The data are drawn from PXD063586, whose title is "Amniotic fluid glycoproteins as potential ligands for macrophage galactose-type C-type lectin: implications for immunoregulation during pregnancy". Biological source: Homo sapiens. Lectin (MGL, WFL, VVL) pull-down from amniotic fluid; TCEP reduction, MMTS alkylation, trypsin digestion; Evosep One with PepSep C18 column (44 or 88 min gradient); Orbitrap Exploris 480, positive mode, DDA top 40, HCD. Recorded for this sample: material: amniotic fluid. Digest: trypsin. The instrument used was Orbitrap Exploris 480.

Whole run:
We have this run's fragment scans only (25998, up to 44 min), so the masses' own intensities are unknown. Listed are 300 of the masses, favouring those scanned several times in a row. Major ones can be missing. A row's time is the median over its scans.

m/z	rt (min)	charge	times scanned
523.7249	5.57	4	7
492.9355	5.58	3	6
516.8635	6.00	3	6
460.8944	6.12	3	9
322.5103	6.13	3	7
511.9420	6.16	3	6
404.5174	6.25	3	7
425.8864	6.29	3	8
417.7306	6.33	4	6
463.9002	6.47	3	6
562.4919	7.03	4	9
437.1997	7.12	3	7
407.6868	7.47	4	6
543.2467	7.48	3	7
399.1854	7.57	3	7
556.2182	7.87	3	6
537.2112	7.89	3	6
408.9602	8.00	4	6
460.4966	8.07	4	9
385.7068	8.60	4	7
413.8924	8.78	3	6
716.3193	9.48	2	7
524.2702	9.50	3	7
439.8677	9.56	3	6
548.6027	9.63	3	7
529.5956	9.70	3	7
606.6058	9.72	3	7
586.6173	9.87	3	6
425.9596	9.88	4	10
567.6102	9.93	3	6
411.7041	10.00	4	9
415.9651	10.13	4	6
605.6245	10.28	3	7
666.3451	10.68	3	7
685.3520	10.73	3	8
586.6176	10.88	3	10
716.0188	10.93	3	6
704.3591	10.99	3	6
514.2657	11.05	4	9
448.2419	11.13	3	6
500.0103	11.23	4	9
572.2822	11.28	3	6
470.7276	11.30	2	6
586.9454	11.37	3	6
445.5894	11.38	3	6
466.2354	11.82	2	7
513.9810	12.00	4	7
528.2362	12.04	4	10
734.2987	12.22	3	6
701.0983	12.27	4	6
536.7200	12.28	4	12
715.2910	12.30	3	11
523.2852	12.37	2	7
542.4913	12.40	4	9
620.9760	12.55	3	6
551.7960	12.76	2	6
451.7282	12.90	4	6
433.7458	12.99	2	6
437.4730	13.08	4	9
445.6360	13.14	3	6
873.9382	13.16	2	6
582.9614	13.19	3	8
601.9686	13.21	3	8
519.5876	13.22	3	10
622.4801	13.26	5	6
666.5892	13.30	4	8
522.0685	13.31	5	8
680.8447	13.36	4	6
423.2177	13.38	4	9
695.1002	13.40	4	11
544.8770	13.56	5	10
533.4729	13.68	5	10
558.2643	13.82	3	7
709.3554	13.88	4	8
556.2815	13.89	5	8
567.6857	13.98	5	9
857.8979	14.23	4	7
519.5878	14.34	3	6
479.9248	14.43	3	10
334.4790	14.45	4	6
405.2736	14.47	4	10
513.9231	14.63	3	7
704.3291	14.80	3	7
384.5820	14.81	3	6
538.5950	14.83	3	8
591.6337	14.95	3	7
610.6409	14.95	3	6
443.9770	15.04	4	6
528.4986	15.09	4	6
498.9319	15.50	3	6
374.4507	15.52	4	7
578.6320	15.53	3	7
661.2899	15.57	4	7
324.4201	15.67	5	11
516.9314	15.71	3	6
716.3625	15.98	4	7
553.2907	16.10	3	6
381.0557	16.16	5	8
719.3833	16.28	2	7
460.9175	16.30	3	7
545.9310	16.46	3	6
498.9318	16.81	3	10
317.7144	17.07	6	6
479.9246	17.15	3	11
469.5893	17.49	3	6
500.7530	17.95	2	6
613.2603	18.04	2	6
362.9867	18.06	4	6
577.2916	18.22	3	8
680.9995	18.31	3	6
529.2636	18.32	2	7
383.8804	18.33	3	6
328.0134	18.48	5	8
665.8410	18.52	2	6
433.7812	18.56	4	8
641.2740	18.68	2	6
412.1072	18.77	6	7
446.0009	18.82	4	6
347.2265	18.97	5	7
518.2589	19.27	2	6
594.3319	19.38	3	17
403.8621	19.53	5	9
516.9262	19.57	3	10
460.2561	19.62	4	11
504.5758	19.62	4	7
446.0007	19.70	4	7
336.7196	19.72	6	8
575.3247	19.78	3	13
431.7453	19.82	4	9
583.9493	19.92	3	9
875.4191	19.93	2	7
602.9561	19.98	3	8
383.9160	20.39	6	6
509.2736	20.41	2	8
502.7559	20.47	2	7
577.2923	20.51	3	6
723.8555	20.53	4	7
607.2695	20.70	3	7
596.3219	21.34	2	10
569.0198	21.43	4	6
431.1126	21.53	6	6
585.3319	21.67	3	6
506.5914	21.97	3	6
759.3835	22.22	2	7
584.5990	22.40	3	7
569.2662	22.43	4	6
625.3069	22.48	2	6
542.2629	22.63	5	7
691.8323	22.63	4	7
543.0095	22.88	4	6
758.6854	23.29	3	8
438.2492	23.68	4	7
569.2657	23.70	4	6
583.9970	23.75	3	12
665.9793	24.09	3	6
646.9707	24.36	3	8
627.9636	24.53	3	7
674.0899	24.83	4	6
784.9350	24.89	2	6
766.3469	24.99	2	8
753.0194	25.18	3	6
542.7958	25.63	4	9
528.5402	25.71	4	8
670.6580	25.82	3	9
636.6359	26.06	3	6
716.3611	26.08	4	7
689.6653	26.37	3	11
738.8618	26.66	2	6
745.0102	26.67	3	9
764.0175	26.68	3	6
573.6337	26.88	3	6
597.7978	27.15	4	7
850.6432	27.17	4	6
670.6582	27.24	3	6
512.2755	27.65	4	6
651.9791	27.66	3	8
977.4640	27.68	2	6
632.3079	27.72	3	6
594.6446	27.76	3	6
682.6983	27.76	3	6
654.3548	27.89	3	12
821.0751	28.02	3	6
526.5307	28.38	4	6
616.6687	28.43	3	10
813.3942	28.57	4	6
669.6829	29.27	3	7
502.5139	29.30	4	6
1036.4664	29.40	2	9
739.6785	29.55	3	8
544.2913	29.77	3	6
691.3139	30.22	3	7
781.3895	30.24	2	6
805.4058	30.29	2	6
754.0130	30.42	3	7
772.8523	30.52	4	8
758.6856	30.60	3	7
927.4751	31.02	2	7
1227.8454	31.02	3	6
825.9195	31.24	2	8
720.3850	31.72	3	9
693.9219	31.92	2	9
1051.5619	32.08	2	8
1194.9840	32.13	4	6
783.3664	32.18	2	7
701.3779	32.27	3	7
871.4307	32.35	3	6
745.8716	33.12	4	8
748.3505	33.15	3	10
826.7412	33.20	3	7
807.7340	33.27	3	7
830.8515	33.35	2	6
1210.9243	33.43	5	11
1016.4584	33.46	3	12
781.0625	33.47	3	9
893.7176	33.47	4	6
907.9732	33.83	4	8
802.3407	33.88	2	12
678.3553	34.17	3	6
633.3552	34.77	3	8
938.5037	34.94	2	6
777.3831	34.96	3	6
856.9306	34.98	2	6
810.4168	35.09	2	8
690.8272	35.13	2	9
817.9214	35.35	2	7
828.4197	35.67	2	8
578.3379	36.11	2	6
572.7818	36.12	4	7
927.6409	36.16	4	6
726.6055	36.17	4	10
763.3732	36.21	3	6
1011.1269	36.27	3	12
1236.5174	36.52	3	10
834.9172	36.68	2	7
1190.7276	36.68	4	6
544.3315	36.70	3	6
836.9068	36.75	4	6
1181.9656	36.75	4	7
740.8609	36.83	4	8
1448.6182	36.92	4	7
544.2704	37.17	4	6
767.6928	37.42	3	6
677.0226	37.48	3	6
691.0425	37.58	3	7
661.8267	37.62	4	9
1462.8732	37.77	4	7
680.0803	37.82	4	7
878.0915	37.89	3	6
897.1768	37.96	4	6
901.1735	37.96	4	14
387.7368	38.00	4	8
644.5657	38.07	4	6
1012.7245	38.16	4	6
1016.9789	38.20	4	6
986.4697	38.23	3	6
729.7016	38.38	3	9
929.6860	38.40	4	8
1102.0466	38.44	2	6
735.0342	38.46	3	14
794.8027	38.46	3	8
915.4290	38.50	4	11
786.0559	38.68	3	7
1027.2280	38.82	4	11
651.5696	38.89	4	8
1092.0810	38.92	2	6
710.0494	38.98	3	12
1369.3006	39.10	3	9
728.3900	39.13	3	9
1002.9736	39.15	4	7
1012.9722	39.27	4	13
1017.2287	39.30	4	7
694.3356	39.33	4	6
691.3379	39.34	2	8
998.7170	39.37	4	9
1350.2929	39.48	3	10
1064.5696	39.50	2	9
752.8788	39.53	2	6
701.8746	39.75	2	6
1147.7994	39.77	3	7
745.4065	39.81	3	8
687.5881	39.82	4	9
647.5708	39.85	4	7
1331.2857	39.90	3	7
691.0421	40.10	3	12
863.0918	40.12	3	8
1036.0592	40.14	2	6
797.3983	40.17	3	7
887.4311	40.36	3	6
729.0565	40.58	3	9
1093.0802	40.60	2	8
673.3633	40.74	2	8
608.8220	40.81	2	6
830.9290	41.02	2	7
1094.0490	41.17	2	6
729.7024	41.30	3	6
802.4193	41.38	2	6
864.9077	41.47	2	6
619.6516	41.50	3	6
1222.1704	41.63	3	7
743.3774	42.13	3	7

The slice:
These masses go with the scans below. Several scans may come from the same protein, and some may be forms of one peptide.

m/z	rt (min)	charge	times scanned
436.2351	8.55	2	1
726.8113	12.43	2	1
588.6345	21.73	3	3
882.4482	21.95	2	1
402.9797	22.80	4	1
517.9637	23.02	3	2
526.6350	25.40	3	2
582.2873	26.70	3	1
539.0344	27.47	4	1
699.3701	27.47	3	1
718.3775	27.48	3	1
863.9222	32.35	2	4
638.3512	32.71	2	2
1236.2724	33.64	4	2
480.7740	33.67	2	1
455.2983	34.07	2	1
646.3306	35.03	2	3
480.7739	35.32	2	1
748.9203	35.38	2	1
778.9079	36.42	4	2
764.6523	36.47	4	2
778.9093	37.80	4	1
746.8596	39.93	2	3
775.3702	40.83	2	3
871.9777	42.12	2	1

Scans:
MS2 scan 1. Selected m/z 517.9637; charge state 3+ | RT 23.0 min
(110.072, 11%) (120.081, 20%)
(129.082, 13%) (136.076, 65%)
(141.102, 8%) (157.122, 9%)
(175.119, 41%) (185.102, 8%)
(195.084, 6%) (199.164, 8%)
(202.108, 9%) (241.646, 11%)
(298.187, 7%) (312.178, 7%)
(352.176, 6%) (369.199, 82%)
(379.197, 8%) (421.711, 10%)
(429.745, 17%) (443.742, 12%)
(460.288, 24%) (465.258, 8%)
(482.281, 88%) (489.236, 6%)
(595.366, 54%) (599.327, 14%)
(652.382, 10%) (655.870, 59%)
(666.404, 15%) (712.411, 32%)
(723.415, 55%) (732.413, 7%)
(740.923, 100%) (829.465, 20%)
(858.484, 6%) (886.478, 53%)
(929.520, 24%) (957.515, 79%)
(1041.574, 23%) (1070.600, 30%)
Fragment ions: 175.119 (y1) | 312.178 (y2) | 369.199 (y3) | 185.102 (y3++) | 482.281 (y4) | 241.646 (y4++) | 595.366 (y5) | 298.187 (y5++) | 666.404 (y6) | 829.465 (y7) | 599.327 (y10++) | 655.870 (y11++) | 712.411 (y12++) | 740.923 (y13++) | 723.415 (b7) | 886.478 (b8) | 443.742 (b8++) | 957.515 (b9) | 1070.600 (b10) | 352.176 (y3-NH3) | 465.258 (y4-NH3) | 732.413 (y13-NH3++) | 858.484 (a8) | 929.520 (a9) | 110.072 (Imm-H) | 136.076 (Imm-Y)
Peptide candidates:
1) AGLLRPDYALLGHR - 99%
Source protein: N-acetylmuramoyl-L-alanine amidase (PGLYRP2, Q96PD5)

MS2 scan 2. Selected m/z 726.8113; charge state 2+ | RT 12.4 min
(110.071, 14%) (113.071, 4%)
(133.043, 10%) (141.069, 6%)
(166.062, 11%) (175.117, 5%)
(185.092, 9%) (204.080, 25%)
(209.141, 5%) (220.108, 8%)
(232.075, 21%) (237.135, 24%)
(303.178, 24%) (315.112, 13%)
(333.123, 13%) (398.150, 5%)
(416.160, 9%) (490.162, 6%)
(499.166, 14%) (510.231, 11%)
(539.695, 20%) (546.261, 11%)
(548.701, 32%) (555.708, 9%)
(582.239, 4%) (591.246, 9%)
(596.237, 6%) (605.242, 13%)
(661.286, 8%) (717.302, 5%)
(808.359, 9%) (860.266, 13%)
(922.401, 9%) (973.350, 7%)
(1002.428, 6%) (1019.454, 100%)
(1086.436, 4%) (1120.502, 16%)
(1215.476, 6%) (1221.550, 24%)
Fragment ions: 175.117 (y1) | 303.178 (y2) | 546.261 (y4) | 661.286 (y5) | 808.359 (y6) | 922.401 (y7) | 1019.454 (y8) | 510.231 (y8++) | 1120.502 (y9) | 1221.550 (y10) | 232.075 (b2) | 333.123 (b3) | 1002.428 (y8-NH3) | 315.112 (b3-H2O) | 416.160 (b4-H2O) | 133.043 (a1) | 204.080 (a2)
Peptide candidates:
1) C(cam)ATTPNFDQDQR - 99%
Source protein: Coagulation factor XII (F12, P00748)

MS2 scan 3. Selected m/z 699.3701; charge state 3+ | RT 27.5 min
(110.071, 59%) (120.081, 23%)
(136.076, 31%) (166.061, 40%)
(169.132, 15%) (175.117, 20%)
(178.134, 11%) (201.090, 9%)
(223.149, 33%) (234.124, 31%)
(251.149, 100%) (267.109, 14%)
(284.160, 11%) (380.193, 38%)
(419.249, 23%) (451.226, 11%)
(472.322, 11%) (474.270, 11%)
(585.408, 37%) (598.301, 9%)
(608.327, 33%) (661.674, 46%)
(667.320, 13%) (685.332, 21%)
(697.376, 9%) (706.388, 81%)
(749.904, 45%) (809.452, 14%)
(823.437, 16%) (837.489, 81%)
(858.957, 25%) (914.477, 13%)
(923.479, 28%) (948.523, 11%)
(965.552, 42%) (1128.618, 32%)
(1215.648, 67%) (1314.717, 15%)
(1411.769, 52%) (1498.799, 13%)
Fragment ions: 175.117 (y1) | 472.322 (y4) | 585.408 (y5) | 837.489 (y7) | 419.249 (y7++) | 965.552 (y8) | 1128.618 (y9) | 1215.648 (y10) | 608.327 (y10++) | 1314.717 (y11) | 1411.769 (y12) | 706.388 (y12++) | 1498.799 (y13) | 749.904 (y13++) | 823.437 (y14++) | 858.957 (y15++) | 923.479 (y16++) | 661.674 (y17+++) | 251.149 (b2) | 380.193 (b3) | 451.226 (b4) | 598.301 (b5) | 685.332 (b6) | 948.523 (y8-NH3) | 474.270 (y8-H2O++) | 697.376 (y12-H2O++) | 914.477 (y16-H2O++) | 667.320 (b6-H2O) | 267.109 (internal HE) | 284.160 (internal SPV) | 110.071 (Imm-H) | 120.081 (Imm-F) | 136.076 (Imm-Y)
Peptide candidates:
1) LHEAFSPVSYQHDLALLR - 99%
Source protein: Coagulation factor XII (F12, P00748)

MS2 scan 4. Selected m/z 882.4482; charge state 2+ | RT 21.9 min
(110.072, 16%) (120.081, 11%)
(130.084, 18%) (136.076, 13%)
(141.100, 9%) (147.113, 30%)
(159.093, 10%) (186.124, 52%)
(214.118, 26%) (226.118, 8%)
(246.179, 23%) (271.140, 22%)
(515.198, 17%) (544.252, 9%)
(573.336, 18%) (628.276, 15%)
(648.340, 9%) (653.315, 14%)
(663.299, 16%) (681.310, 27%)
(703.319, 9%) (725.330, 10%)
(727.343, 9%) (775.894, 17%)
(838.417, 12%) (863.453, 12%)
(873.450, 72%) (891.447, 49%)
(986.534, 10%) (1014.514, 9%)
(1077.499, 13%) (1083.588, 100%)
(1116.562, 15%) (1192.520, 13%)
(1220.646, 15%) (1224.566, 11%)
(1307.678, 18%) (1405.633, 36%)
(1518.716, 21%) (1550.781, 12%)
Fragment ions: 147.113 (y1) | 246.179 (y2) | 648.340 (y5) | 873.450 (y7) | 986.534 (y8) | 1083.588 (y9) | 1220.646 (y10) | 1307.678 (y11) | 1550.781 (y13) | 775.894 (y13++) | 214.118 (b2) | 271.140 (b3) | 544.252 (b5) | 681.310 (b6) | 891.447 (b8) | 1116.562 (b10) | 1405.633 (b12) | 703.319 (b12++) | 1518.716 (b13) | 130.084 (y1-NH3) | 663.299 (b6-H2O) | 186.124 (a2) | 653.315 (a6) | 863.453 (a8) | 226.118 (internal PQ) | 628.276 (internal PQC(cam)EI) | 725.330 (internal PLPQC(cam)E) | 727.343 (internal PQC(cam)EIV) | 110.072 (Imm-H) | 159.093 (Imm-W)
Peptide candidates:
1) (cam)-GVGWSHPLPQC(cam)EIVK - 70%
2) something unlisted - 30%
Source protein: C4b-binding protein alpha chain (C4BPA, P04003), if the peptide is right

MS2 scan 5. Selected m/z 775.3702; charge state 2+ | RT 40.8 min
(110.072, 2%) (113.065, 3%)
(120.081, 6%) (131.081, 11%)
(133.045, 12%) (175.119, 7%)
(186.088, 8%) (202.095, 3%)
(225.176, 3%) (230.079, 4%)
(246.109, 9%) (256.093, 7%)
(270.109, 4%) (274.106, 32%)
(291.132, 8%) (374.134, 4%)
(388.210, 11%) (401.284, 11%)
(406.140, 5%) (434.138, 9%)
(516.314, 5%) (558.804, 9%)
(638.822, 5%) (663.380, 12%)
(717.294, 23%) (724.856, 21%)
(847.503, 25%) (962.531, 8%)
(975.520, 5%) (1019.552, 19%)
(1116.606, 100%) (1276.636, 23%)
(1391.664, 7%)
Fragment ions: 175.119 (y1) | 401.284 (y3) | 516.314 (y4) | 663.380 (y5) | 847.503 (y7) | 962.531 (y8) | 1019.552 (y9) | 1116.606 (y10) | 558.804 (y10++) | 1276.636 (y11) | 638.822 (y11++) | 1391.664 (y12) | 274.106 (b2) | 434.138 (b3) | 256.093 (b2-H2O) | 131.081 (a1) | 246.109 (a2) | 406.140 (a3) | 270.109 (internal PGD) | 120.081 (Imm-F)
Peptide candidates:
1) (cam)-TDC(cam)PGDALFDLLR - 65%
2) TD(cam)C(cam)PGDALFDLLR - 5%
3) something unlisted - 30%
The site of the modification is ambiguous.
Source protein: N-acetylmuramoyl-L-alanine amidase (PGLYRP2, Q96PD5), if the peptide is right

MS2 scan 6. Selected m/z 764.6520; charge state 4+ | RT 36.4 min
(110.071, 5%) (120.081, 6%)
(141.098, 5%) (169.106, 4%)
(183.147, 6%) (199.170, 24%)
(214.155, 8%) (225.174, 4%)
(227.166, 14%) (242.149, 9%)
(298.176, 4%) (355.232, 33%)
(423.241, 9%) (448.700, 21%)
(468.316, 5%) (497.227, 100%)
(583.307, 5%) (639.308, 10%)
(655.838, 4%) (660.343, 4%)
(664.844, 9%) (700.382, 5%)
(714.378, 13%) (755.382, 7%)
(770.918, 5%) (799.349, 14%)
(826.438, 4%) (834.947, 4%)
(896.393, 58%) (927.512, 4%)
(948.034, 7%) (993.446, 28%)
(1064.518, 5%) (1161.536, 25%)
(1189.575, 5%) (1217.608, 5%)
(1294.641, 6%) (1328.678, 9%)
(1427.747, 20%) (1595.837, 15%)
Fragment ions: 639.308 (y5) | 799.349 (y6) | 896.393 (y7) | 448.700 (y7++) | 993.446 (y8) | 497.227 (y8++) | 1161.536 (y10) | 1189.575 (y20++) | 1294.641 (y22++) | 355.232 (b3) | 468.316 (b4) | 948.034 (b16++) | 214.155 (internal LQ-CO) | 242.149 (internal LQ) | 110.071 (Imm-H) | 120.081 (Imm-F)
Peptide candidates:
1) LLQLPLGFLYVHHTYVPAPPC(cam)TDFTR - 90%
Source protein: N-acetylmuramoyl-L-alanine amidase (PGLYRP2, Q96PD5)

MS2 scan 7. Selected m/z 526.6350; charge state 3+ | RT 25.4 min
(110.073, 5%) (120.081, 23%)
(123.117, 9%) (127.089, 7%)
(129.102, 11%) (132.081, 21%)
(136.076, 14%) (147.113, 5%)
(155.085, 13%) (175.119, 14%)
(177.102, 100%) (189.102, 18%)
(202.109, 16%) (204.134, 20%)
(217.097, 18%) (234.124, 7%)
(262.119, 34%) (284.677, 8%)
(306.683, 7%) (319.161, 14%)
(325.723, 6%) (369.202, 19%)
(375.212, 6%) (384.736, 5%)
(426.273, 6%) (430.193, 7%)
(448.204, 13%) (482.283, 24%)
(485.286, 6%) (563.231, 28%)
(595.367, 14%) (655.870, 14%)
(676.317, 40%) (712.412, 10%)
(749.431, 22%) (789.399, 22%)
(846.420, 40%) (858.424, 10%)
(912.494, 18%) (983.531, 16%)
Relative to scan 1, this peptide measures about 26.01 Da heavier. The peaks in common include scan 1's y1, y3, y4, y5, y11++ and y12++. Moved by the same mass: scan 1's b7 to 749.431, b8 to 912.494, b9 to 983.531.
Fragment ions: 175.119 (y1) | 369.202 (y3) | 482.283 (y4) | 595.367 (y5) | 655.870 (y11++) | 712.412 (y12++) | 749.431 (b7) | 912.494 (b8) | 983.531 (b9) | 127.089 (a2) | 110.073 (Imm-H) | 136.076 (Imm-Y)
Peptide candidates:
1) (+26)-AGLLRPDYALLGHR - 75%
2) something unlisted - 25%
Source protein: N-acetylmuramoyl-L-alanine amidase (PGLYRP2, Q96PD5), if the peptide is right

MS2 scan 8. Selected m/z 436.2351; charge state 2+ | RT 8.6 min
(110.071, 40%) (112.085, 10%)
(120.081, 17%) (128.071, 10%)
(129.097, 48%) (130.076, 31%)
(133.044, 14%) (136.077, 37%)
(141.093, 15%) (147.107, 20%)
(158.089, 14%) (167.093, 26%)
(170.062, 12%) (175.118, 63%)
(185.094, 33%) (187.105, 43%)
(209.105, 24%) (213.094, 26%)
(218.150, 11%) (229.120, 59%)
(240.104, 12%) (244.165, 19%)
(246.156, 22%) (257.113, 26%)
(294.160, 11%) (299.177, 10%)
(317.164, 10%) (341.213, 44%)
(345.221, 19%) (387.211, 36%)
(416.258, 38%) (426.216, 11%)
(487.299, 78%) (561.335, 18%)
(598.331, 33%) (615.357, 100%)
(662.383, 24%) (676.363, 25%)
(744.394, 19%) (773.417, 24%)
Fragment ions: 175.118 (y1) | 246.156 (y2) | 345.221 (y3) | 416.258 (y4) | 487.299 (y5) | 615.357 (y6) | 744.394 (y7) | 128.071 (b1) | 257.113 (b2) | 158.089 (y1-NH3) | 598.331 (y6-NH3) | 229.120 (a2) | 112.085 (Imm-R-NH3)
Peptide candidates:
1) (+26)-TEQAAVAR - 85%
2) something unlisted - 15%
Source protein: Coagulation factor XII (F12, P00748)

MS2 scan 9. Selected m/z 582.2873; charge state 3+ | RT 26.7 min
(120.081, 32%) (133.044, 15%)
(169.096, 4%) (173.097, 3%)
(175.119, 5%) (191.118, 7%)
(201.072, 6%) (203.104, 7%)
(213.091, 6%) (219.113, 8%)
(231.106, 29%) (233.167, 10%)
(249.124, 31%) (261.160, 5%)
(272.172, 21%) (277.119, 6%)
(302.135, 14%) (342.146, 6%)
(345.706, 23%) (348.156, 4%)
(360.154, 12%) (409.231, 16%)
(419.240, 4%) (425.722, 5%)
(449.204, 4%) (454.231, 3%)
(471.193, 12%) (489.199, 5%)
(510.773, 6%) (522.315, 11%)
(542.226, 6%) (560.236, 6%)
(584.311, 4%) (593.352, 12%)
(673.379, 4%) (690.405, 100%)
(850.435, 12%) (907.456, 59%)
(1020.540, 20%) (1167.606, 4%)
Fragment ions: 175.119 (y1) | 272.172 (y2) | 409.231 (y3) | 522.315 (y4) | 593.352 (y5) | 690.405 (y6) | 345.706 (y6++) | 850.435 (y7) | 425.722 (y7++) | 907.456 (y8) | 454.231 (y8++) | 1020.540 (y9) | 510.773 (y9++) | 1167.606 (y10) | 584.311 (y10++) | 277.119 (b2) | 673.379 (y6-NH3) | 360.154 (b3-H2O) | 489.199 (b4-H2O) | 560.236 (b5-H2O) | 249.124 (a2) | 169.096 (internal PA) | 191.118 (internal AF-CO) | 219.113 (internal AF) | 233.167 (internal FL-CO) | 261.160 (internal FL) | 302.135 (internal TEA) | 348.156 (internal EAF) | 419.240 (internal PAIH) | 449.204 (internal FTEA) | 120.081 (Imm-F) | 133.044 (Imm-C(cam))
Peptide candidates:
1) EFTEAFLGC(cam)PAIHPR - 99%
Source protein: N-acetylmuramoyl-L-alanine amidase (PGLYRP2, Q96PD5)

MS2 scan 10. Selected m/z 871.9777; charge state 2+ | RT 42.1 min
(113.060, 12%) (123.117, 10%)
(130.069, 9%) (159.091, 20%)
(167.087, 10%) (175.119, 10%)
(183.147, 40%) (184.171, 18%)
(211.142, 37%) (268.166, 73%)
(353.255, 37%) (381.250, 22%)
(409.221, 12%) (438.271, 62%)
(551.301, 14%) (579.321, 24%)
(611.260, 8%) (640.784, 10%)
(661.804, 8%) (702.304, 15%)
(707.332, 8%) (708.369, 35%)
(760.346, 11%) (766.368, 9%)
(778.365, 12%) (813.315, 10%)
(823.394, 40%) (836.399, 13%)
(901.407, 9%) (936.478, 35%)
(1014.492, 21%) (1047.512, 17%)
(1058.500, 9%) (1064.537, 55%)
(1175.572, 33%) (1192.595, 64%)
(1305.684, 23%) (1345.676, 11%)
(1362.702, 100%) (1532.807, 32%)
Fragment ions: 175.119 (y1) | 409.221 (y3) | 579.321 (y5) | 708.369 (y6) | 823.394 (y7) | 936.478 (y8) | 1064.537 (y9) | 1192.595 (y10) | 1305.684 (y11) | 1362.702 (y12) | 1532.807 (y14) | 211.142 (b2) | 268.166 (b3) | 381.250 (b4) | 438.271 (b5) | 1047.512 (y9-NH3) | 1175.572 (y10-NH3) | 1345.676 (y12-NH3) | 183.147 (a2) | 353.255 (a4)
Peptide candidates:
1) (+26)-LAGLGLQQLDEGLFSR - 85%
2) something unlisted - 15%
Source protein: Vasorin (VASN, Q6EMK4)

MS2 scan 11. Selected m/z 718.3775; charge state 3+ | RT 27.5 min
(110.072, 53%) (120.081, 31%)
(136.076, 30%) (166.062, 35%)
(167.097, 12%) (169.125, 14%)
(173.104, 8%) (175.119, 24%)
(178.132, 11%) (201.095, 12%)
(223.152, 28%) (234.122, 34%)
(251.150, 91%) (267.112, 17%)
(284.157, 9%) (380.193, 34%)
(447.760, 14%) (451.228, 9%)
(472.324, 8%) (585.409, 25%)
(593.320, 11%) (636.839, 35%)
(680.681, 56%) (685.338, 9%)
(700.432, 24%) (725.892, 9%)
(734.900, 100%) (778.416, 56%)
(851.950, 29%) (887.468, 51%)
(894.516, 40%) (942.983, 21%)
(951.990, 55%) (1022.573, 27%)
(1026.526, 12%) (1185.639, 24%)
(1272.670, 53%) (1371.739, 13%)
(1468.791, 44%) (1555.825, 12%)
Compared with scan 3, this peptide measures about 57.02 Da heavier. The peaks in common include that scan's b2, b3, b4, y1, y4 and y5. Moved by the same mass, divided by the ion's charge: that scan's y7 to 894.516, y7++ to 447.760, y8 to 1022.573, y9 to 1185.639, y10 to 1272.670.
Fragment ions: 175.119 (y1) | 472.324 (y4) | 585.409 (y5) | 700.432 (y6) | 894.516 (y7) | 447.760 (y7++) | 1022.573 (y8) | 1185.639 (y9) | 593.320 (y9++) | 1272.670 (y10) | 636.839 (y10++) | 1371.739 (y11) | 1468.791 (y12) | 734.900 (y12++) | 1555.825 (y13) | 778.416 (y13++) | 851.950 (y14++) | 887.468 (y15++) | 951.990 (y16++) | 680.681 (y17+++) | 251.150 (b2) | 380.193 (b3) | 451.228 (b4) | 725.892 (y12-H2O++) | 942.983 (y16-H2O++) | 110.072 (Imm-H) | 120.081 (Imm-F) | 136.076 (Imm-Y)
Peptide candidates:
1) LHEAFSPVSYQH(cam)DLALLR - 90%
Source protein: Coagulation factor XII (F12, P00748)

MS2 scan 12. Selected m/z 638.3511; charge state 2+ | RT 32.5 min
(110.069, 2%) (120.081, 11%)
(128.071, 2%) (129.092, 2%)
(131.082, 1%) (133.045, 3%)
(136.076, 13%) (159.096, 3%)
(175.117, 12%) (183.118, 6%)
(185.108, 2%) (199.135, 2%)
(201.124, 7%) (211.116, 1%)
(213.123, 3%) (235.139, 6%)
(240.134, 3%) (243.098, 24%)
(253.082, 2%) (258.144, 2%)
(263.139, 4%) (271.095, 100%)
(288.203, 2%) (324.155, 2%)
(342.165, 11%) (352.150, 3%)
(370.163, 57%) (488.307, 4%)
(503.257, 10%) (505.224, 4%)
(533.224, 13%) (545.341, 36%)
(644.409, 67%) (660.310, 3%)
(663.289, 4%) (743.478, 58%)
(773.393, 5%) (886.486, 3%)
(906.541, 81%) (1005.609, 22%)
Fragment ions: 175.117 (y1) | 288.203 (y2) | 545.341 (y5) | 644.409 (y6) | 743.478 (y7) | 906.541 (y8) | 1005.609 (y9) | 271.095 (b2) | 370.163 (b3) | 533.224 (b4) | 253.082 (b2-H2O) | 352.150 (b3-H2O) | 128.071 (a1) | 243.098 (a2) | 342.165 (a3) | 201.124 (internal TV) | 240.134 (internal VGT-H2O) | 258.144 (internal VGT) | 263.139 (internal VY) | 136.076 (Imm-Y)
Peptide candidates:
1) (+26)-EDVYVVGTVLR - 90%
Source protein: C4b-binding protein alpha chain (C4BPA, P04003)

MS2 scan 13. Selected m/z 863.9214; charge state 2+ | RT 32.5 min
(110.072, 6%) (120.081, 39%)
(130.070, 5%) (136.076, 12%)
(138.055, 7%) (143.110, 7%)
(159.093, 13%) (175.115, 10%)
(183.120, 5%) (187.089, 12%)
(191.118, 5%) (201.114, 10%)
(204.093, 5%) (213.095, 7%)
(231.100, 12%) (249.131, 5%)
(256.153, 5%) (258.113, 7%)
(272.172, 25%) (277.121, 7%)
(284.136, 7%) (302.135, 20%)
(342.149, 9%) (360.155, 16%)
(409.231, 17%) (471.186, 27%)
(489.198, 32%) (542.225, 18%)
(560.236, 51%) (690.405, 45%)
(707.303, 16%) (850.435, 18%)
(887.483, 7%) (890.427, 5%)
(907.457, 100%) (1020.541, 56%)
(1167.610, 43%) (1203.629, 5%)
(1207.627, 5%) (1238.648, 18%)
Relative to scan 9, the neutral mass is about 18.01 Da lighter. Recurring here: that scan's b2, y2, y3, y6, y7, y8, y9 and y10.
Fragment ions: 272.172 (y2) | 409.231 (y3) | 690.405 (y6) | 850.435 (y7) | 907.457 (y8) | 1020.541 (y9) | 1167.610 (y10) | 1238.648 (y11) | 277.121 (b2) | 360.155 (b3) | 489.198 (b4) | 560.236 (b5) | 707.303 (b6) | 890.427 (y8-NH3) | 342.149 (b3-H2O) | 471.186 (b4-H2O) | 542.225 (b5-H2O) | 110.072 (Imm-H) | 120.081 (Imm-F)
Peptide candidates:
1) EFT(-h2o)EAFLGC(cam)PAIHPR - 60%
2) EFTE(-h2o)AFLGC(cam)PAIHPR - 15%
3) E(-h2o)FTEAFLGC(cam)PAIHPR - 10%
The site of the modification is ambiguous.
Source protein: N-acetylmuramoyl-L-alanine amidase (PGLYRP2, Q96PD5)

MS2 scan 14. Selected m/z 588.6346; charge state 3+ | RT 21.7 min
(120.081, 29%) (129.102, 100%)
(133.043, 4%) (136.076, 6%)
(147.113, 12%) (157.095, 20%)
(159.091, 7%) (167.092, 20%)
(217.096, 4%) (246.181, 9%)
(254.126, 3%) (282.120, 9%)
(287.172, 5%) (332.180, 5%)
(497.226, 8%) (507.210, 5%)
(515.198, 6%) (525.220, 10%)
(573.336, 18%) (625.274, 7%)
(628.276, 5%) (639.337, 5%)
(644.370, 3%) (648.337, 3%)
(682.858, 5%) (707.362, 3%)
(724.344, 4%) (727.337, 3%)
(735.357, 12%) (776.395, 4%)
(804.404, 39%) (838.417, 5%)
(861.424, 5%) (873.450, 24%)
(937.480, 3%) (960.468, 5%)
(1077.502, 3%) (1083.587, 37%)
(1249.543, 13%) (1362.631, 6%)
Fragment ions: 147.113 (y1) | 246.181 (y2) | 648.337 (y5) | 776.395 (y6) | 873.450 (y7) | 1083.587 (y9) | 639.337 (y10++) | 682.858 (y11++) | 804.404 (y13++) | 157.095 (b2) | 129.102 (a2) | 254.126 (internal SH(cam)-CO) | 282.120 (internal SH(cam)) | 525.220 (internal GWSH(cam)) | 628.276 (internal PQC(cam)EI) | 133.043 (Imm-C(cam)) | 159.091 (Imm-W)
Peptide candidates:
1) GVGWSH(cam)PLPQC(cam)EIVK - 90%
Source protein: C4b-binding protein alpha chain (C4BPA, P04003)

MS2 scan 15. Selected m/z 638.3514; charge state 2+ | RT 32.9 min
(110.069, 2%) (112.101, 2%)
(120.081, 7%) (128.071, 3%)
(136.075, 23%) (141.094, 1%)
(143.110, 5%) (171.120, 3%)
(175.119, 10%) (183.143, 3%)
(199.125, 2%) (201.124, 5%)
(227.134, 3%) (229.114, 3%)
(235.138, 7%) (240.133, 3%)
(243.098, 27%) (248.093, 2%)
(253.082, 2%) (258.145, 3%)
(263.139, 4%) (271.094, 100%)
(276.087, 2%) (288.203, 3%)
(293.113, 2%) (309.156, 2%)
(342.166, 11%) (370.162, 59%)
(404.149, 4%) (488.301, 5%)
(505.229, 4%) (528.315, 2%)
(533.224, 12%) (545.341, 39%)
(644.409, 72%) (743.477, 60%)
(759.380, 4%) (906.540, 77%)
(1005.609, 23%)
The same precursor as scan 12 and at about the same time. Recurring here: scan 12's b4, y1, y2, y5, y6, y7, y8 and y9.
Fragment ions: 175.119 (y1) | 288.203 (y2) | 545.341 (y5) | 644.409 (y6) | 743.477 (y7) | 906.540 (y8) | 1005.609 (y9) | 271.094 (b2) | 370.162 (b3) | 533.224 (b4) | 528.315 (y5-NH3) | 253.082 (b2-H2O) | 128.071 (a1) | 243.098 (a2) | 342.166 (a3) | 505.229 (a4) | 201.124 (internal TV) | 240.133 (internal VGT-H2O) | 258.145 (internal VGT) | 263.139 (internal VY) | 136.075 (Imm-Y)
Peptide candidates:
1) (+26)-EDVYVVGTVLR - 90%
Source protein: C4b-binding protein alpha chain (C4BPA, P04003)

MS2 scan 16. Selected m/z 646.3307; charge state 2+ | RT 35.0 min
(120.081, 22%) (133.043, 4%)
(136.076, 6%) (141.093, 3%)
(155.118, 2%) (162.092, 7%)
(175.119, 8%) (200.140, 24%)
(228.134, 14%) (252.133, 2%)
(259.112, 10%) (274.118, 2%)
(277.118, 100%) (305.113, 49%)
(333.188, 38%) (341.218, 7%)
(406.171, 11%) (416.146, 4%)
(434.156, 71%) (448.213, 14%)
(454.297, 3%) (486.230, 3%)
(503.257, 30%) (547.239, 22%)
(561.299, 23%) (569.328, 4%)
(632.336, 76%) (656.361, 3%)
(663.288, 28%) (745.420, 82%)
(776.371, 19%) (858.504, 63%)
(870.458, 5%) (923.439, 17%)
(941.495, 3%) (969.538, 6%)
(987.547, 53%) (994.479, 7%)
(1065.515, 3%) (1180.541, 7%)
Fragment ions: 175.119 (y1) | 745.420 (y6) | 858.504 (y7) | 987.547 (y8) | 305.113 (b2) | 434.156 (b3) | 547.239 (b4) | 969.538 (y8-H2O) | 416.146 (b3-H2O) | 277.118 (a2) | 136.076 (Imm-Y)
Peptide candidates:
1) (+26)-DYELEAEKLR - 25%
2) something unlisted - 75%
Source protein: Periplakin (PPL, O60437), if the peptide is right

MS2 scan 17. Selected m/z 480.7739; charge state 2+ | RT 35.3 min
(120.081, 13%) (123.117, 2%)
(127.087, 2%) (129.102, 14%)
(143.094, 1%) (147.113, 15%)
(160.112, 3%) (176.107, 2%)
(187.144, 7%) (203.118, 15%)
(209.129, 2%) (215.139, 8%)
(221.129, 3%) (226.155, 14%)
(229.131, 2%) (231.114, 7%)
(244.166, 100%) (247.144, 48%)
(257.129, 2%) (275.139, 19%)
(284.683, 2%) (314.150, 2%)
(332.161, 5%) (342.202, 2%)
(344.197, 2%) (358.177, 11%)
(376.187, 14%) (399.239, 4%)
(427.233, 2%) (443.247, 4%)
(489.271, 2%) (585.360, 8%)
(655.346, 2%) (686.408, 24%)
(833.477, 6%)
Fragment ions: 147.113 (y1) | 244.166 (y2) | 585.360 (y5) | 686.408 (y6) | 833.477 (y7) | 275.139 (b2) | 376.187 (b3) | 489.271 (b4) | 129.102 (y1-H2O) | 226.155 (y2-H2O) | 257.129 (b2-H2O) | 358.177 (b3-H2O) | 247.144 (a2) | 187.144 (internal TL-CO) | 215.139 (internal TL) | 342.202 (internal LLD) | 443.247 (internal TLLD) | 120.081 (Imm-F)
Peptide candidates:
1) (+26)-TFTLLDPK - 90%
Source protein: N-acetylmuramoyl-L-alanine amidase (PGLYRP2, Q96PD5)

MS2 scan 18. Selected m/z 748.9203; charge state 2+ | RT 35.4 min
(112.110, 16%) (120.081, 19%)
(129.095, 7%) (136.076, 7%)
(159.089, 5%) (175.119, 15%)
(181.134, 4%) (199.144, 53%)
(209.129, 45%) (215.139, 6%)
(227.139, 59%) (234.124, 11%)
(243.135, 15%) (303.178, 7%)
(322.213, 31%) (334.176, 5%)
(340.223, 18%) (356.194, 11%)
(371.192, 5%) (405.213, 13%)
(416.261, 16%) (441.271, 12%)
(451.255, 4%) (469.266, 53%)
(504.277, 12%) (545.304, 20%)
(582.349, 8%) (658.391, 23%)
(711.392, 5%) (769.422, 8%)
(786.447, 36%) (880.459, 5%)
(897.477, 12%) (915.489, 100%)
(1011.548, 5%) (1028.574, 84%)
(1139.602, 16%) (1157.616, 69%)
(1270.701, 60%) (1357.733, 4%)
Fragment ions: 175.119 (y1) | 303.178 (y2) | 416.261 (y3) | 545.304 (y4) | 658.391 (y5) | 786.447 (y6) | 915.489 (y7) | 1028.574 (y8) | 1157.616 (y9) | 1270.701 (y10) | 1357.733 (y11) | 227.139 (b2) | 340.223 (b3) | 469.266 (b4) | 582.349 (b5) | 711.392 (b6) | 769.422 (y6-NH3) | 897.477 (y7-H2O) | 1011.548 (y8-NH3) | 1139.602 (y9-H2O) | 209.129 (b2-H2O) | 322.213 (b3-H2O) | 451.255 (b4-H2O) | 112.110 (a1) | 199.144 (a2) | 441.271 (a4) | 215.139 (internal LE-CO) | 243.135 (internal LE) | 371.192 (internal IEQ)
Peptide candidates:
1) (+26)-LSLEIEQLELQR - 85%
2) something unlisted - 15%
Source protein: C4b-binding protein alpha chain (C4BPA, P04003)

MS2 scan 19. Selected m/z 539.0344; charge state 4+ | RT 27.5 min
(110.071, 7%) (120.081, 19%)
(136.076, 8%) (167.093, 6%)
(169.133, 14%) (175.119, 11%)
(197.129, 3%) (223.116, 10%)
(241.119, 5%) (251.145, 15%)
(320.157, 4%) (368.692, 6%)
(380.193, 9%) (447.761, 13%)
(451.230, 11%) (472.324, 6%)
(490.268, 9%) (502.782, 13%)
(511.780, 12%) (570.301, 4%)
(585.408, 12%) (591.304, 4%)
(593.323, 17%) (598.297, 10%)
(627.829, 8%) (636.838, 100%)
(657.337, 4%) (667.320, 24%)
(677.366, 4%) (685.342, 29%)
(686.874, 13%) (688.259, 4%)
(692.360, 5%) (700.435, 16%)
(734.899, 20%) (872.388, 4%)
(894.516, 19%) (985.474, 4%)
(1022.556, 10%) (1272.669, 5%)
Same neutral mass as scan 11, at another charge and at about the same time. The peaks in common include that scan's y5, y6, y7, y7++, y9++, y10, y10++ and y12++.
Fragment ions: 175.119 (y1) | 472.324 (y4) | 585.408 (y5) | 700.435 (y6) | 894.516 (y7) | 447.761 (y7++) | 593.323 (y9++) | 1272.669 (y10) | 636.838 (y10++) | 734.899 (y12++) | 490.268 (y12+++) | 380.193 (b3) | 451.230 (b4) | 598.297 (b5) | 502.782 (y8-H2O++) | 627.829 (y10-H2O++) | 677.366 (y11-H2O++) | 667.320 (b6-H2O) | 570.301 (a5) | 169.133 (internal PV-CO) | 197.129 (internal PV) | 110.071 (Imm-H) | 120.081 (Imm-F) | 136.076 (Imm-Y)
Peptide candidates:
1) LHEAFSPVSYQH(cam)DLALLR - 90%
Source protein: Coagulation factor XII (F12, P00748)

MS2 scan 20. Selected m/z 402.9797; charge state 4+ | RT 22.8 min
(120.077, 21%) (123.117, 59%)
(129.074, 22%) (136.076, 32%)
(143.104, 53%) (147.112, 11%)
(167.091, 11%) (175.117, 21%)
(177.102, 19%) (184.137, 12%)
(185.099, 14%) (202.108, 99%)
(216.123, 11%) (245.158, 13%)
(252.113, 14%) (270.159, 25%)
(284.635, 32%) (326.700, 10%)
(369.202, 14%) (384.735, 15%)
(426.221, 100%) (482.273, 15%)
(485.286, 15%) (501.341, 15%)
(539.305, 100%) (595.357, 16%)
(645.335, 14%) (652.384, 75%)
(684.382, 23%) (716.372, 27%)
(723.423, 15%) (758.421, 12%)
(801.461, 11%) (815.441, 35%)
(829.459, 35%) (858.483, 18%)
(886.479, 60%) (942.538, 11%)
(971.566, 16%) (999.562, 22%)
Against scan 1, this peptide measures about 57.02 Da heavier. Recurring here: that scan's b7, b8 and y1. Moved by the same mass, divided by the ion's charge: that scan's y2 to 369.202, y3 to 426.221, y4 to 539.305, y4++ to 270.159, y5 to 652.384.
Fragment ions: 175.117 (y1) | 369.202 (y2) | 426.221 (y3) | 539.305 (y4) | 270.159 (y4++) | 652.384 (y5) | 326.700 (y5++) | 684.382 (y11++) | 723.423 (b7) | 886.479 (b8) | 858.483 (a8) | 482.273 (internal LRPD) | 136.076 (Imm-Y)
Peptide candidates:
1) AGLLRPDYALLGH(cam)R - 90%
Source protein: N-acetylmuramoyl-L-alanine amidase (PGLYRP2, Q96PD5)

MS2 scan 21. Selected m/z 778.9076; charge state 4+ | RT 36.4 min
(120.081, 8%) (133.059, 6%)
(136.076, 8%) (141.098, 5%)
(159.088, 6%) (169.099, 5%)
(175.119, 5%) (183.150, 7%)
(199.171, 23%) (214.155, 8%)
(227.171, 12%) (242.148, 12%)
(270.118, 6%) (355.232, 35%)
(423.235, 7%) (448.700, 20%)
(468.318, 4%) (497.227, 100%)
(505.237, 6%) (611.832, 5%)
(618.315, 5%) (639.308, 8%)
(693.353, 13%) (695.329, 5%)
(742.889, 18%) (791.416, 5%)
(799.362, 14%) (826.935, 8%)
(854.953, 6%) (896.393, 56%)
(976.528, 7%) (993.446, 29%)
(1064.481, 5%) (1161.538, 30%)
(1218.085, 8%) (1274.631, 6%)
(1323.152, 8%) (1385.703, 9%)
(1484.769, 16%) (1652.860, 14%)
Fragment ions: 175.119 (y1) | 423.235 (y3) | 639.308 (y5) | 896.393 (y7) | 448.700 (y7++) | 993.446 (y8) | 497.227 (y8++) | 1064.481 (y9) | 1161.538 (y10) | 1218.085 (y20++) | 1274.631 (y21++) | 1323.152 (y22++) | 355.232 (b3) | 468.318 (b4) | 169.099 (internal PA) | 214.155 (internal LQ-CO) | 242.148 (internal LQ) | 120.081 (Imm-F) | 136.076 (Imm-Y)
Peptide candidates:
1) LLQLPLGFLYVHH(cam)TYVPAPPC(cam)TDFTR - 20%
2) LLQLPLGFLYVH(cam)HTYVPAPPC(cam)TDFTR - 20%
3) something unlisted - 60%
The site of the modification is ambiguous.
Source protein: N-acetylmuramoyl-L-alanine amidase (PGLYRP2, Q96PD5), if the peptide is right

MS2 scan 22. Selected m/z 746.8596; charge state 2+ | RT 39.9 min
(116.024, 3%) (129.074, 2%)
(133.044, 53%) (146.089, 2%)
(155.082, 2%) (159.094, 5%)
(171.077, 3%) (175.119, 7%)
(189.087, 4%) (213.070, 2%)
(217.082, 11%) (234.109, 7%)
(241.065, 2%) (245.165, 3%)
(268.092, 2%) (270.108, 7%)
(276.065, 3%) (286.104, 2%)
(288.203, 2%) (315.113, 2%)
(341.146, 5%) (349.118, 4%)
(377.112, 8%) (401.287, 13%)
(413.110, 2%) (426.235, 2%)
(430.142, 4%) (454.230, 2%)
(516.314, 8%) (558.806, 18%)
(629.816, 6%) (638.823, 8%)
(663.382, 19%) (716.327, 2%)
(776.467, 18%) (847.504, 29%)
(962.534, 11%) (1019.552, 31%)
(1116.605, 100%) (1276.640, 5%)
Fragment ions: 175.119 (y1) | 288.203 (y2) | 401.287 (y3) | 516.314 (y4) | 663.382 (y5) | 776.467 (y6) | 847.504 (y7) | 962.534 (y8) | 1019.552 (y9) | 1116.605 (y10) | 558.806 (y10++) | 1276.640 (y11) | 638.823 (y11++) | 217.082 (b2) | 377.112 (b3) | 629.816 (y11-H2O++) | 189.087 (a2) | 349.118 (a3) | 155.082 (internal PG) | 270.108 (internal PGD) | 276.065 (internal DC(cam)) | 315.113 (internal C(cam)PG) | 341.146 (internal PGDA) | 430.142 (internal DC(cam)PG) | 454.230 (internal PGDAL) | 133.044 (Imm-C(cam))
Peptide candidates:
1) TDC(cam)PGDALFDLLR - 99%
Source protein: N-acetylmuramoyl-L-alanine amidase (PGLYRP2, Q96PD5)

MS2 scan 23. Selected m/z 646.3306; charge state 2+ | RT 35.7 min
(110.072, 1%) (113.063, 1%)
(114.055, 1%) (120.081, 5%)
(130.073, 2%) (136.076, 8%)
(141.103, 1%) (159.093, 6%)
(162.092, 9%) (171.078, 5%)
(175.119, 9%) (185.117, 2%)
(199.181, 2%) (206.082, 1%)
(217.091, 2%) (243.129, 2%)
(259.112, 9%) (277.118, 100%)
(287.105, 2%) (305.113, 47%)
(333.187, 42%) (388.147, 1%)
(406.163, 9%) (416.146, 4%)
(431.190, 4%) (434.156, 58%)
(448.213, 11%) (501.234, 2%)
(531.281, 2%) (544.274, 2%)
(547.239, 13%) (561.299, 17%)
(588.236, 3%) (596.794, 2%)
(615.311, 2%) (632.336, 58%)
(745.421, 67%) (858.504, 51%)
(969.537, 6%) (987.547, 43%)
Fragment ions: nothing assigned
Peptide candidates: no peptide assigned

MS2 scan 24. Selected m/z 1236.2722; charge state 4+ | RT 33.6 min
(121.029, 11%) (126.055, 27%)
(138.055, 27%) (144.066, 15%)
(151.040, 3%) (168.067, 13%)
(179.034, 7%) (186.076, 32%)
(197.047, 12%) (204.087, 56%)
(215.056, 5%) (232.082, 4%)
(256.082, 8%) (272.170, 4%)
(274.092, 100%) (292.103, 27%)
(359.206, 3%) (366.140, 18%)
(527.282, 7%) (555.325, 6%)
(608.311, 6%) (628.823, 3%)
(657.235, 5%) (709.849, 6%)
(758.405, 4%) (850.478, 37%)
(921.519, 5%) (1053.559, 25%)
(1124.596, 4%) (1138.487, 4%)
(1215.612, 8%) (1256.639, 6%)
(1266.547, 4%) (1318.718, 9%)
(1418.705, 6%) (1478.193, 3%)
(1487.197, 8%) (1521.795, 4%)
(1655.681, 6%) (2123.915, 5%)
Fragment ions: nothing assigned
Peptide candidates: no confident match

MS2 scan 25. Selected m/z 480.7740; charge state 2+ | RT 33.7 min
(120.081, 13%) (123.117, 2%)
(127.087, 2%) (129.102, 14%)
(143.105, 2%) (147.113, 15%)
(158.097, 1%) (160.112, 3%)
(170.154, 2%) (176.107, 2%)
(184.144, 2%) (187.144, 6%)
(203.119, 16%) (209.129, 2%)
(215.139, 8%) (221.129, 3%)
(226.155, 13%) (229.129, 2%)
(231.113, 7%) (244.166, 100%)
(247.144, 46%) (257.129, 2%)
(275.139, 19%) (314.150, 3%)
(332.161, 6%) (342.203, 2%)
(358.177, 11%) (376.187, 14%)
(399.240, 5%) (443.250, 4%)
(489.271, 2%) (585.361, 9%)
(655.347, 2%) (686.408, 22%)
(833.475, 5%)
Same precursor as scan 17, but 2 min earlier. The peaks in common include that scan's b2, b3, b4, y1, y2, y5, y6 and y7.
Fragment ions: 147.113 (y1) | 244.166 (y2) | 585.361 (y5) | 686.408 (y6) | 833.475 (y7) | 275.139 (b2) | 376.187 (b3) | 489.271 (b4) | 129.102 (y1-H2O) | 226.155 (y2-H2O) | 257.129 (b2-H2O) | 358.177 (b3-H2O) | 247.144 (a2) | 187.144 (internal TL-CO) | 215.139 (internal TL) | 342.203 (internal LLD) | 443.250 (internal TLLD) | 120.081 (Imm-F)
Peptide candidates:
1) (+26)-TFTLLDPK - 90%
Source protein: N-acetylmuramoyl-L-alanine amidase (PGLYRP2, Q96PD5)

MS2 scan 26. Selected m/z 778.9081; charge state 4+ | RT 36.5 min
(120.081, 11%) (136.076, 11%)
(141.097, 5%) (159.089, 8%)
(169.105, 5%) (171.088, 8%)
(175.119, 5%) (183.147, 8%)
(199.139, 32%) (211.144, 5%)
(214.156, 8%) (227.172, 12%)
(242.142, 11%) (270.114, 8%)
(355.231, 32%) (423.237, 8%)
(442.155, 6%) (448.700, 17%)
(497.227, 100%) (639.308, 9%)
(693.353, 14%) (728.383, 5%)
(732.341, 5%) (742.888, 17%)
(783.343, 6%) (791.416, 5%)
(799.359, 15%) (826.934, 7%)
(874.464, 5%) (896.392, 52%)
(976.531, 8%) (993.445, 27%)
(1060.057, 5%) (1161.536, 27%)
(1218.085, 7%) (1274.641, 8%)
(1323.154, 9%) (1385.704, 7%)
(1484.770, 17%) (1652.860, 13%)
Fragment ions: 175.119 (y1) | 423.237 (y3) | 639.308 (y5) | 896.392 (y7) | 448.700 (y7++) | 993.445 (y8) | 497.227 (y8++) | 1161.536 (y10) | 1218.085 (y20++) | 1323.154 (y22++) | 227.172 (b2) | 355.231 (b3) | 211.144 (internal LP) | 120.081 (Imm-F) | 136.076 (Imm-Y)
Peptide candidates:
1) LLQLPLGFLYVHH(cam)TYVPAPPC(cam)TDFTR - 20%
2) LLQLPLGFLYVH(cam)HTYVPAPPC(cam)TDFTR - 20%
3) something unlisted - 60%
The site of the modification is ambiguous.
Source protein: N-acetylmuramoyl-L-alanine amidase (PGLYRP2, Q96PD5), if the peptide is right

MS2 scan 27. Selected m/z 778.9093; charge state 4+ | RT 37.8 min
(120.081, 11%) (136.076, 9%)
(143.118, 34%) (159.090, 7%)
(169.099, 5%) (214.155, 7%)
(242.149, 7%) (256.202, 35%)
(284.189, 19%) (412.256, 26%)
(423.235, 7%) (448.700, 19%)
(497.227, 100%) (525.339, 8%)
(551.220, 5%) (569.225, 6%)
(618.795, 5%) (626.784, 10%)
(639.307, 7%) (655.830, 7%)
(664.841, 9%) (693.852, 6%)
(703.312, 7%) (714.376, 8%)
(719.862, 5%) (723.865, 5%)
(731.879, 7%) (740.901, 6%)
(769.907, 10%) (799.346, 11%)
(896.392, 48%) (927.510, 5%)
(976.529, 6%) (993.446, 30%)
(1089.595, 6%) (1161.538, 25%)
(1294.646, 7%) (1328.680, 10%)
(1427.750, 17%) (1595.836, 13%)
Fragment ions: 423.235 (y3) | 639.307 (y5) | 799.346 (y6) | 896.392 (y7) | 448.700 (y7++) | 993.446 (y8) | 497.227 (y8++) | 1161.538 (y10) | 1294.646 (y22++) | 412.256 (b3) | 525.339 (b4) | 143.118 (a1) | 256.202 (a2) | 214.155 (internal LQ-CO) | 242.149 (internal LQ) | 120.081 (Imm-F) | 136.076 (Imm-Y)
Peptide candidates:
1) (cam)-LLQLPLGFLYVHHTYVPAPPC(cam)TDFTR - 40%
2) something unlisted - 60%
Source protein: N-acetylmuramoyl-L-alanine amidase (PGLYRP2, Q96PD5), if the peptide is right

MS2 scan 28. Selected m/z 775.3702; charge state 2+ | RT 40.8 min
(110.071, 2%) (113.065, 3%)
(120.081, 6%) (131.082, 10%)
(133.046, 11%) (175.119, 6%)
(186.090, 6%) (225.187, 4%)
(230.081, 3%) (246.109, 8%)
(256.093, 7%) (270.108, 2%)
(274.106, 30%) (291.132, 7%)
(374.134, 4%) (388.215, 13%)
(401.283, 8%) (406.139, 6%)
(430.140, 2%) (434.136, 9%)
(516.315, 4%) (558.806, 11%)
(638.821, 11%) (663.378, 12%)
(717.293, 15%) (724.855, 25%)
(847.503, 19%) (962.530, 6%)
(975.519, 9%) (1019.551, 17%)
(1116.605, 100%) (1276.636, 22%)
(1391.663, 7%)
Relative to scan 22, the neutral mass is about 57.02 Da heavier. Recurring here: that scan's y5, y7, y8, y9, y10, y10++, y11 and y11++. Moved by the same mass: that scan's b2 to 274.106, b3 to 434.136.
Fragment ions: 175.119 (y1) | 401.283 (y3) | 516.315 (y4) | 663.378 (y5) | 847.503 (y7) | 962.530 (y8) | 1019.551 (y9) | 1116.605 (y10) | 558.806 (y10++) | 1276.636 (y11) | 638.821 (y11++) | 1391.663 (y12) | 274.106 (b2) | 434.136 (b3) | 256.093 (b2-H2O) | 131.082 (a1) | 246.109 (a2) | 406.139 (a3) | 270.108 (internal PGD) | 430.140 (internal DC(cam)PG) | 120.081 (Imm-F)
Peptide candidates:
1) (cam)-TDC(cam)PGDALFDLLR - 65%
2) TD(cam)C(cam)PGDALFDLLR - 5%
3) something unlisted - 30%
The site of the modification is ambiguous.
Source protein: N-acetylmuramoyl-L-alanine amidase (PGLYRP2, Q96PD5), if the peptide is right

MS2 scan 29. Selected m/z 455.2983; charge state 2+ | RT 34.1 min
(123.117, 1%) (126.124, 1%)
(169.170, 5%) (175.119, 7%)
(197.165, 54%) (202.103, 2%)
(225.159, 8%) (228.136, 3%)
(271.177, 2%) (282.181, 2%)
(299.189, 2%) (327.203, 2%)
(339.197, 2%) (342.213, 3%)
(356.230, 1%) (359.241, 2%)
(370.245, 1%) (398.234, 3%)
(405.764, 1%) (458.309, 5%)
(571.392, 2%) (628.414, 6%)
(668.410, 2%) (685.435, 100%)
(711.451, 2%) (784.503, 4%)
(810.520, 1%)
Fragment ions: 175.119 (y1) | 359.241 (y3) | 458.309 (y4) | 571.392 (y5) | 628.414 (y6) | 685.435 (y7) | 784.503 (y8) | 225.159 (b2) | 282.181 (b3) | 271.177 (y2-NH3) | 342.213 (y3-NH3) | 668.410 (y7-NH3) | 197.165 (a2) | 228.136 (internal GGL) | 327.203 (internal VGGL)
Peptide candidates:
1) (+26)-VVGGLVALR - 70%
2) something unlisted - 30%
Source protein: Coagulation factor XII (F12, P00748), if the peptide is right

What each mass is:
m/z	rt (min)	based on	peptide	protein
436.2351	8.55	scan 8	(+26)-TEQAAVAR	F12
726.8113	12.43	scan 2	C(cam)ATTPNFDQDQR	F12
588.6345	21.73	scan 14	GVGWSH(cam)PLPQC(cam)EIVK	C4BPA
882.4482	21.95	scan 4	(cam)-GVGWSHPLPQC(cam)EIVK (uncertain)	C4BPA, if the peptide is right
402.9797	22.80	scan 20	AGLLRPDYALLGH(cam)R	PGLYRP2
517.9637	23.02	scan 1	AGLLRPDYALLGHR	PGLYRP2
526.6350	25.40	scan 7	(+26)-AGLLRPDYALLGHR (uncertain)	PGLYRP2, if the peptide is right
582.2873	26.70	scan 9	EFTEAFLGC(cam)PAIHPR	PGLYRP2
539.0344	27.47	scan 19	LHEAFSPVSYQH(cam)DLALLR	F12
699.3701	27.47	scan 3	LHEAFSPVSYQHDLALLR	F12
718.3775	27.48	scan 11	LHEAFSPVSYQH(cam)DLALLR	F12
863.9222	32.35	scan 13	EFT(-h2o)EAFLGC(cam)PAIHPR (site uncertain)	PGLYRP2
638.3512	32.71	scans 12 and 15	(+26)-EDVYVVGTVLR	C4BPA
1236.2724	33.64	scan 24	unassigned	-
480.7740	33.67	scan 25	(+26)-TFTLLDPK	PGLYRP2
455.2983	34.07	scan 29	(+26)-VVGGLVALR (uncertain)	F12, if the peptide is right
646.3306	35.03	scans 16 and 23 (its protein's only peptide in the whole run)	(+26)-DYELEAEKLR (only a guess)	PPL, if the peptide is right (rests on one peptide)
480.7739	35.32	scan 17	(+26)-TFTLLDPK	PGLYRP2
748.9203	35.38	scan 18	(+26)-LSLEIEQLELQR	C4BPA
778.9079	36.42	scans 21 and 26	LLQLPLGFLYVHH(cam)TYVPAPPC(cam)TDFTR (only a guess)	PGLYRP2, if the peptide is right
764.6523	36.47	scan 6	LLQLPLGFLYVHHTYVPAPPC(cam)TDFTR	PGLYRP2
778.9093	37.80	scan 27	(cam)-LLQLPLGFLYVHHTYVPAPPC(cam)TDFTR (only a guess)	PGLYRP2, if the peptide is right
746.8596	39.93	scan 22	TDC(cam)PGDALFDLLR	PGLYRP2
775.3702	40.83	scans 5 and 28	(cam)-TDC(cam)PGDALFDLLR (uncertain)	PGLYRP2, if the peptide is right
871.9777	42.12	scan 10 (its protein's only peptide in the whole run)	(+26)-LAGLGLQQLDEGLFSR	VASN (rests on one peptide)

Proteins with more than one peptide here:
- Scans 1, 6, 9, 13, 17, 20, 22 and 25: 5 peptides of N-acetylmuramoyl-L-alanine amidase (PGLYRP2, Q96PD5). These scans cover residues 257-264, 371-385, 399-424, 510-523 and 528-540 of its 576 residues. Scans 5, 7, 21, 26, 27 and 28 may belong here too.
- Scans 2, 3, 8, 11 and 19: 3 peptides of Coagulation factor XII (F12, P00748). These scans cover residues 73-84, 153-160 and 449-466 of its 615 residues. Scan 29 may belong here too.
- Scans 12, 14, 15 and 18: 3 peptides of C4b-binding protein alpha chain (C4BPA, P04003). These scans cover residues 160-174, 319-329 and 574-585 of its 597 residues. Scan 4 may belong here too.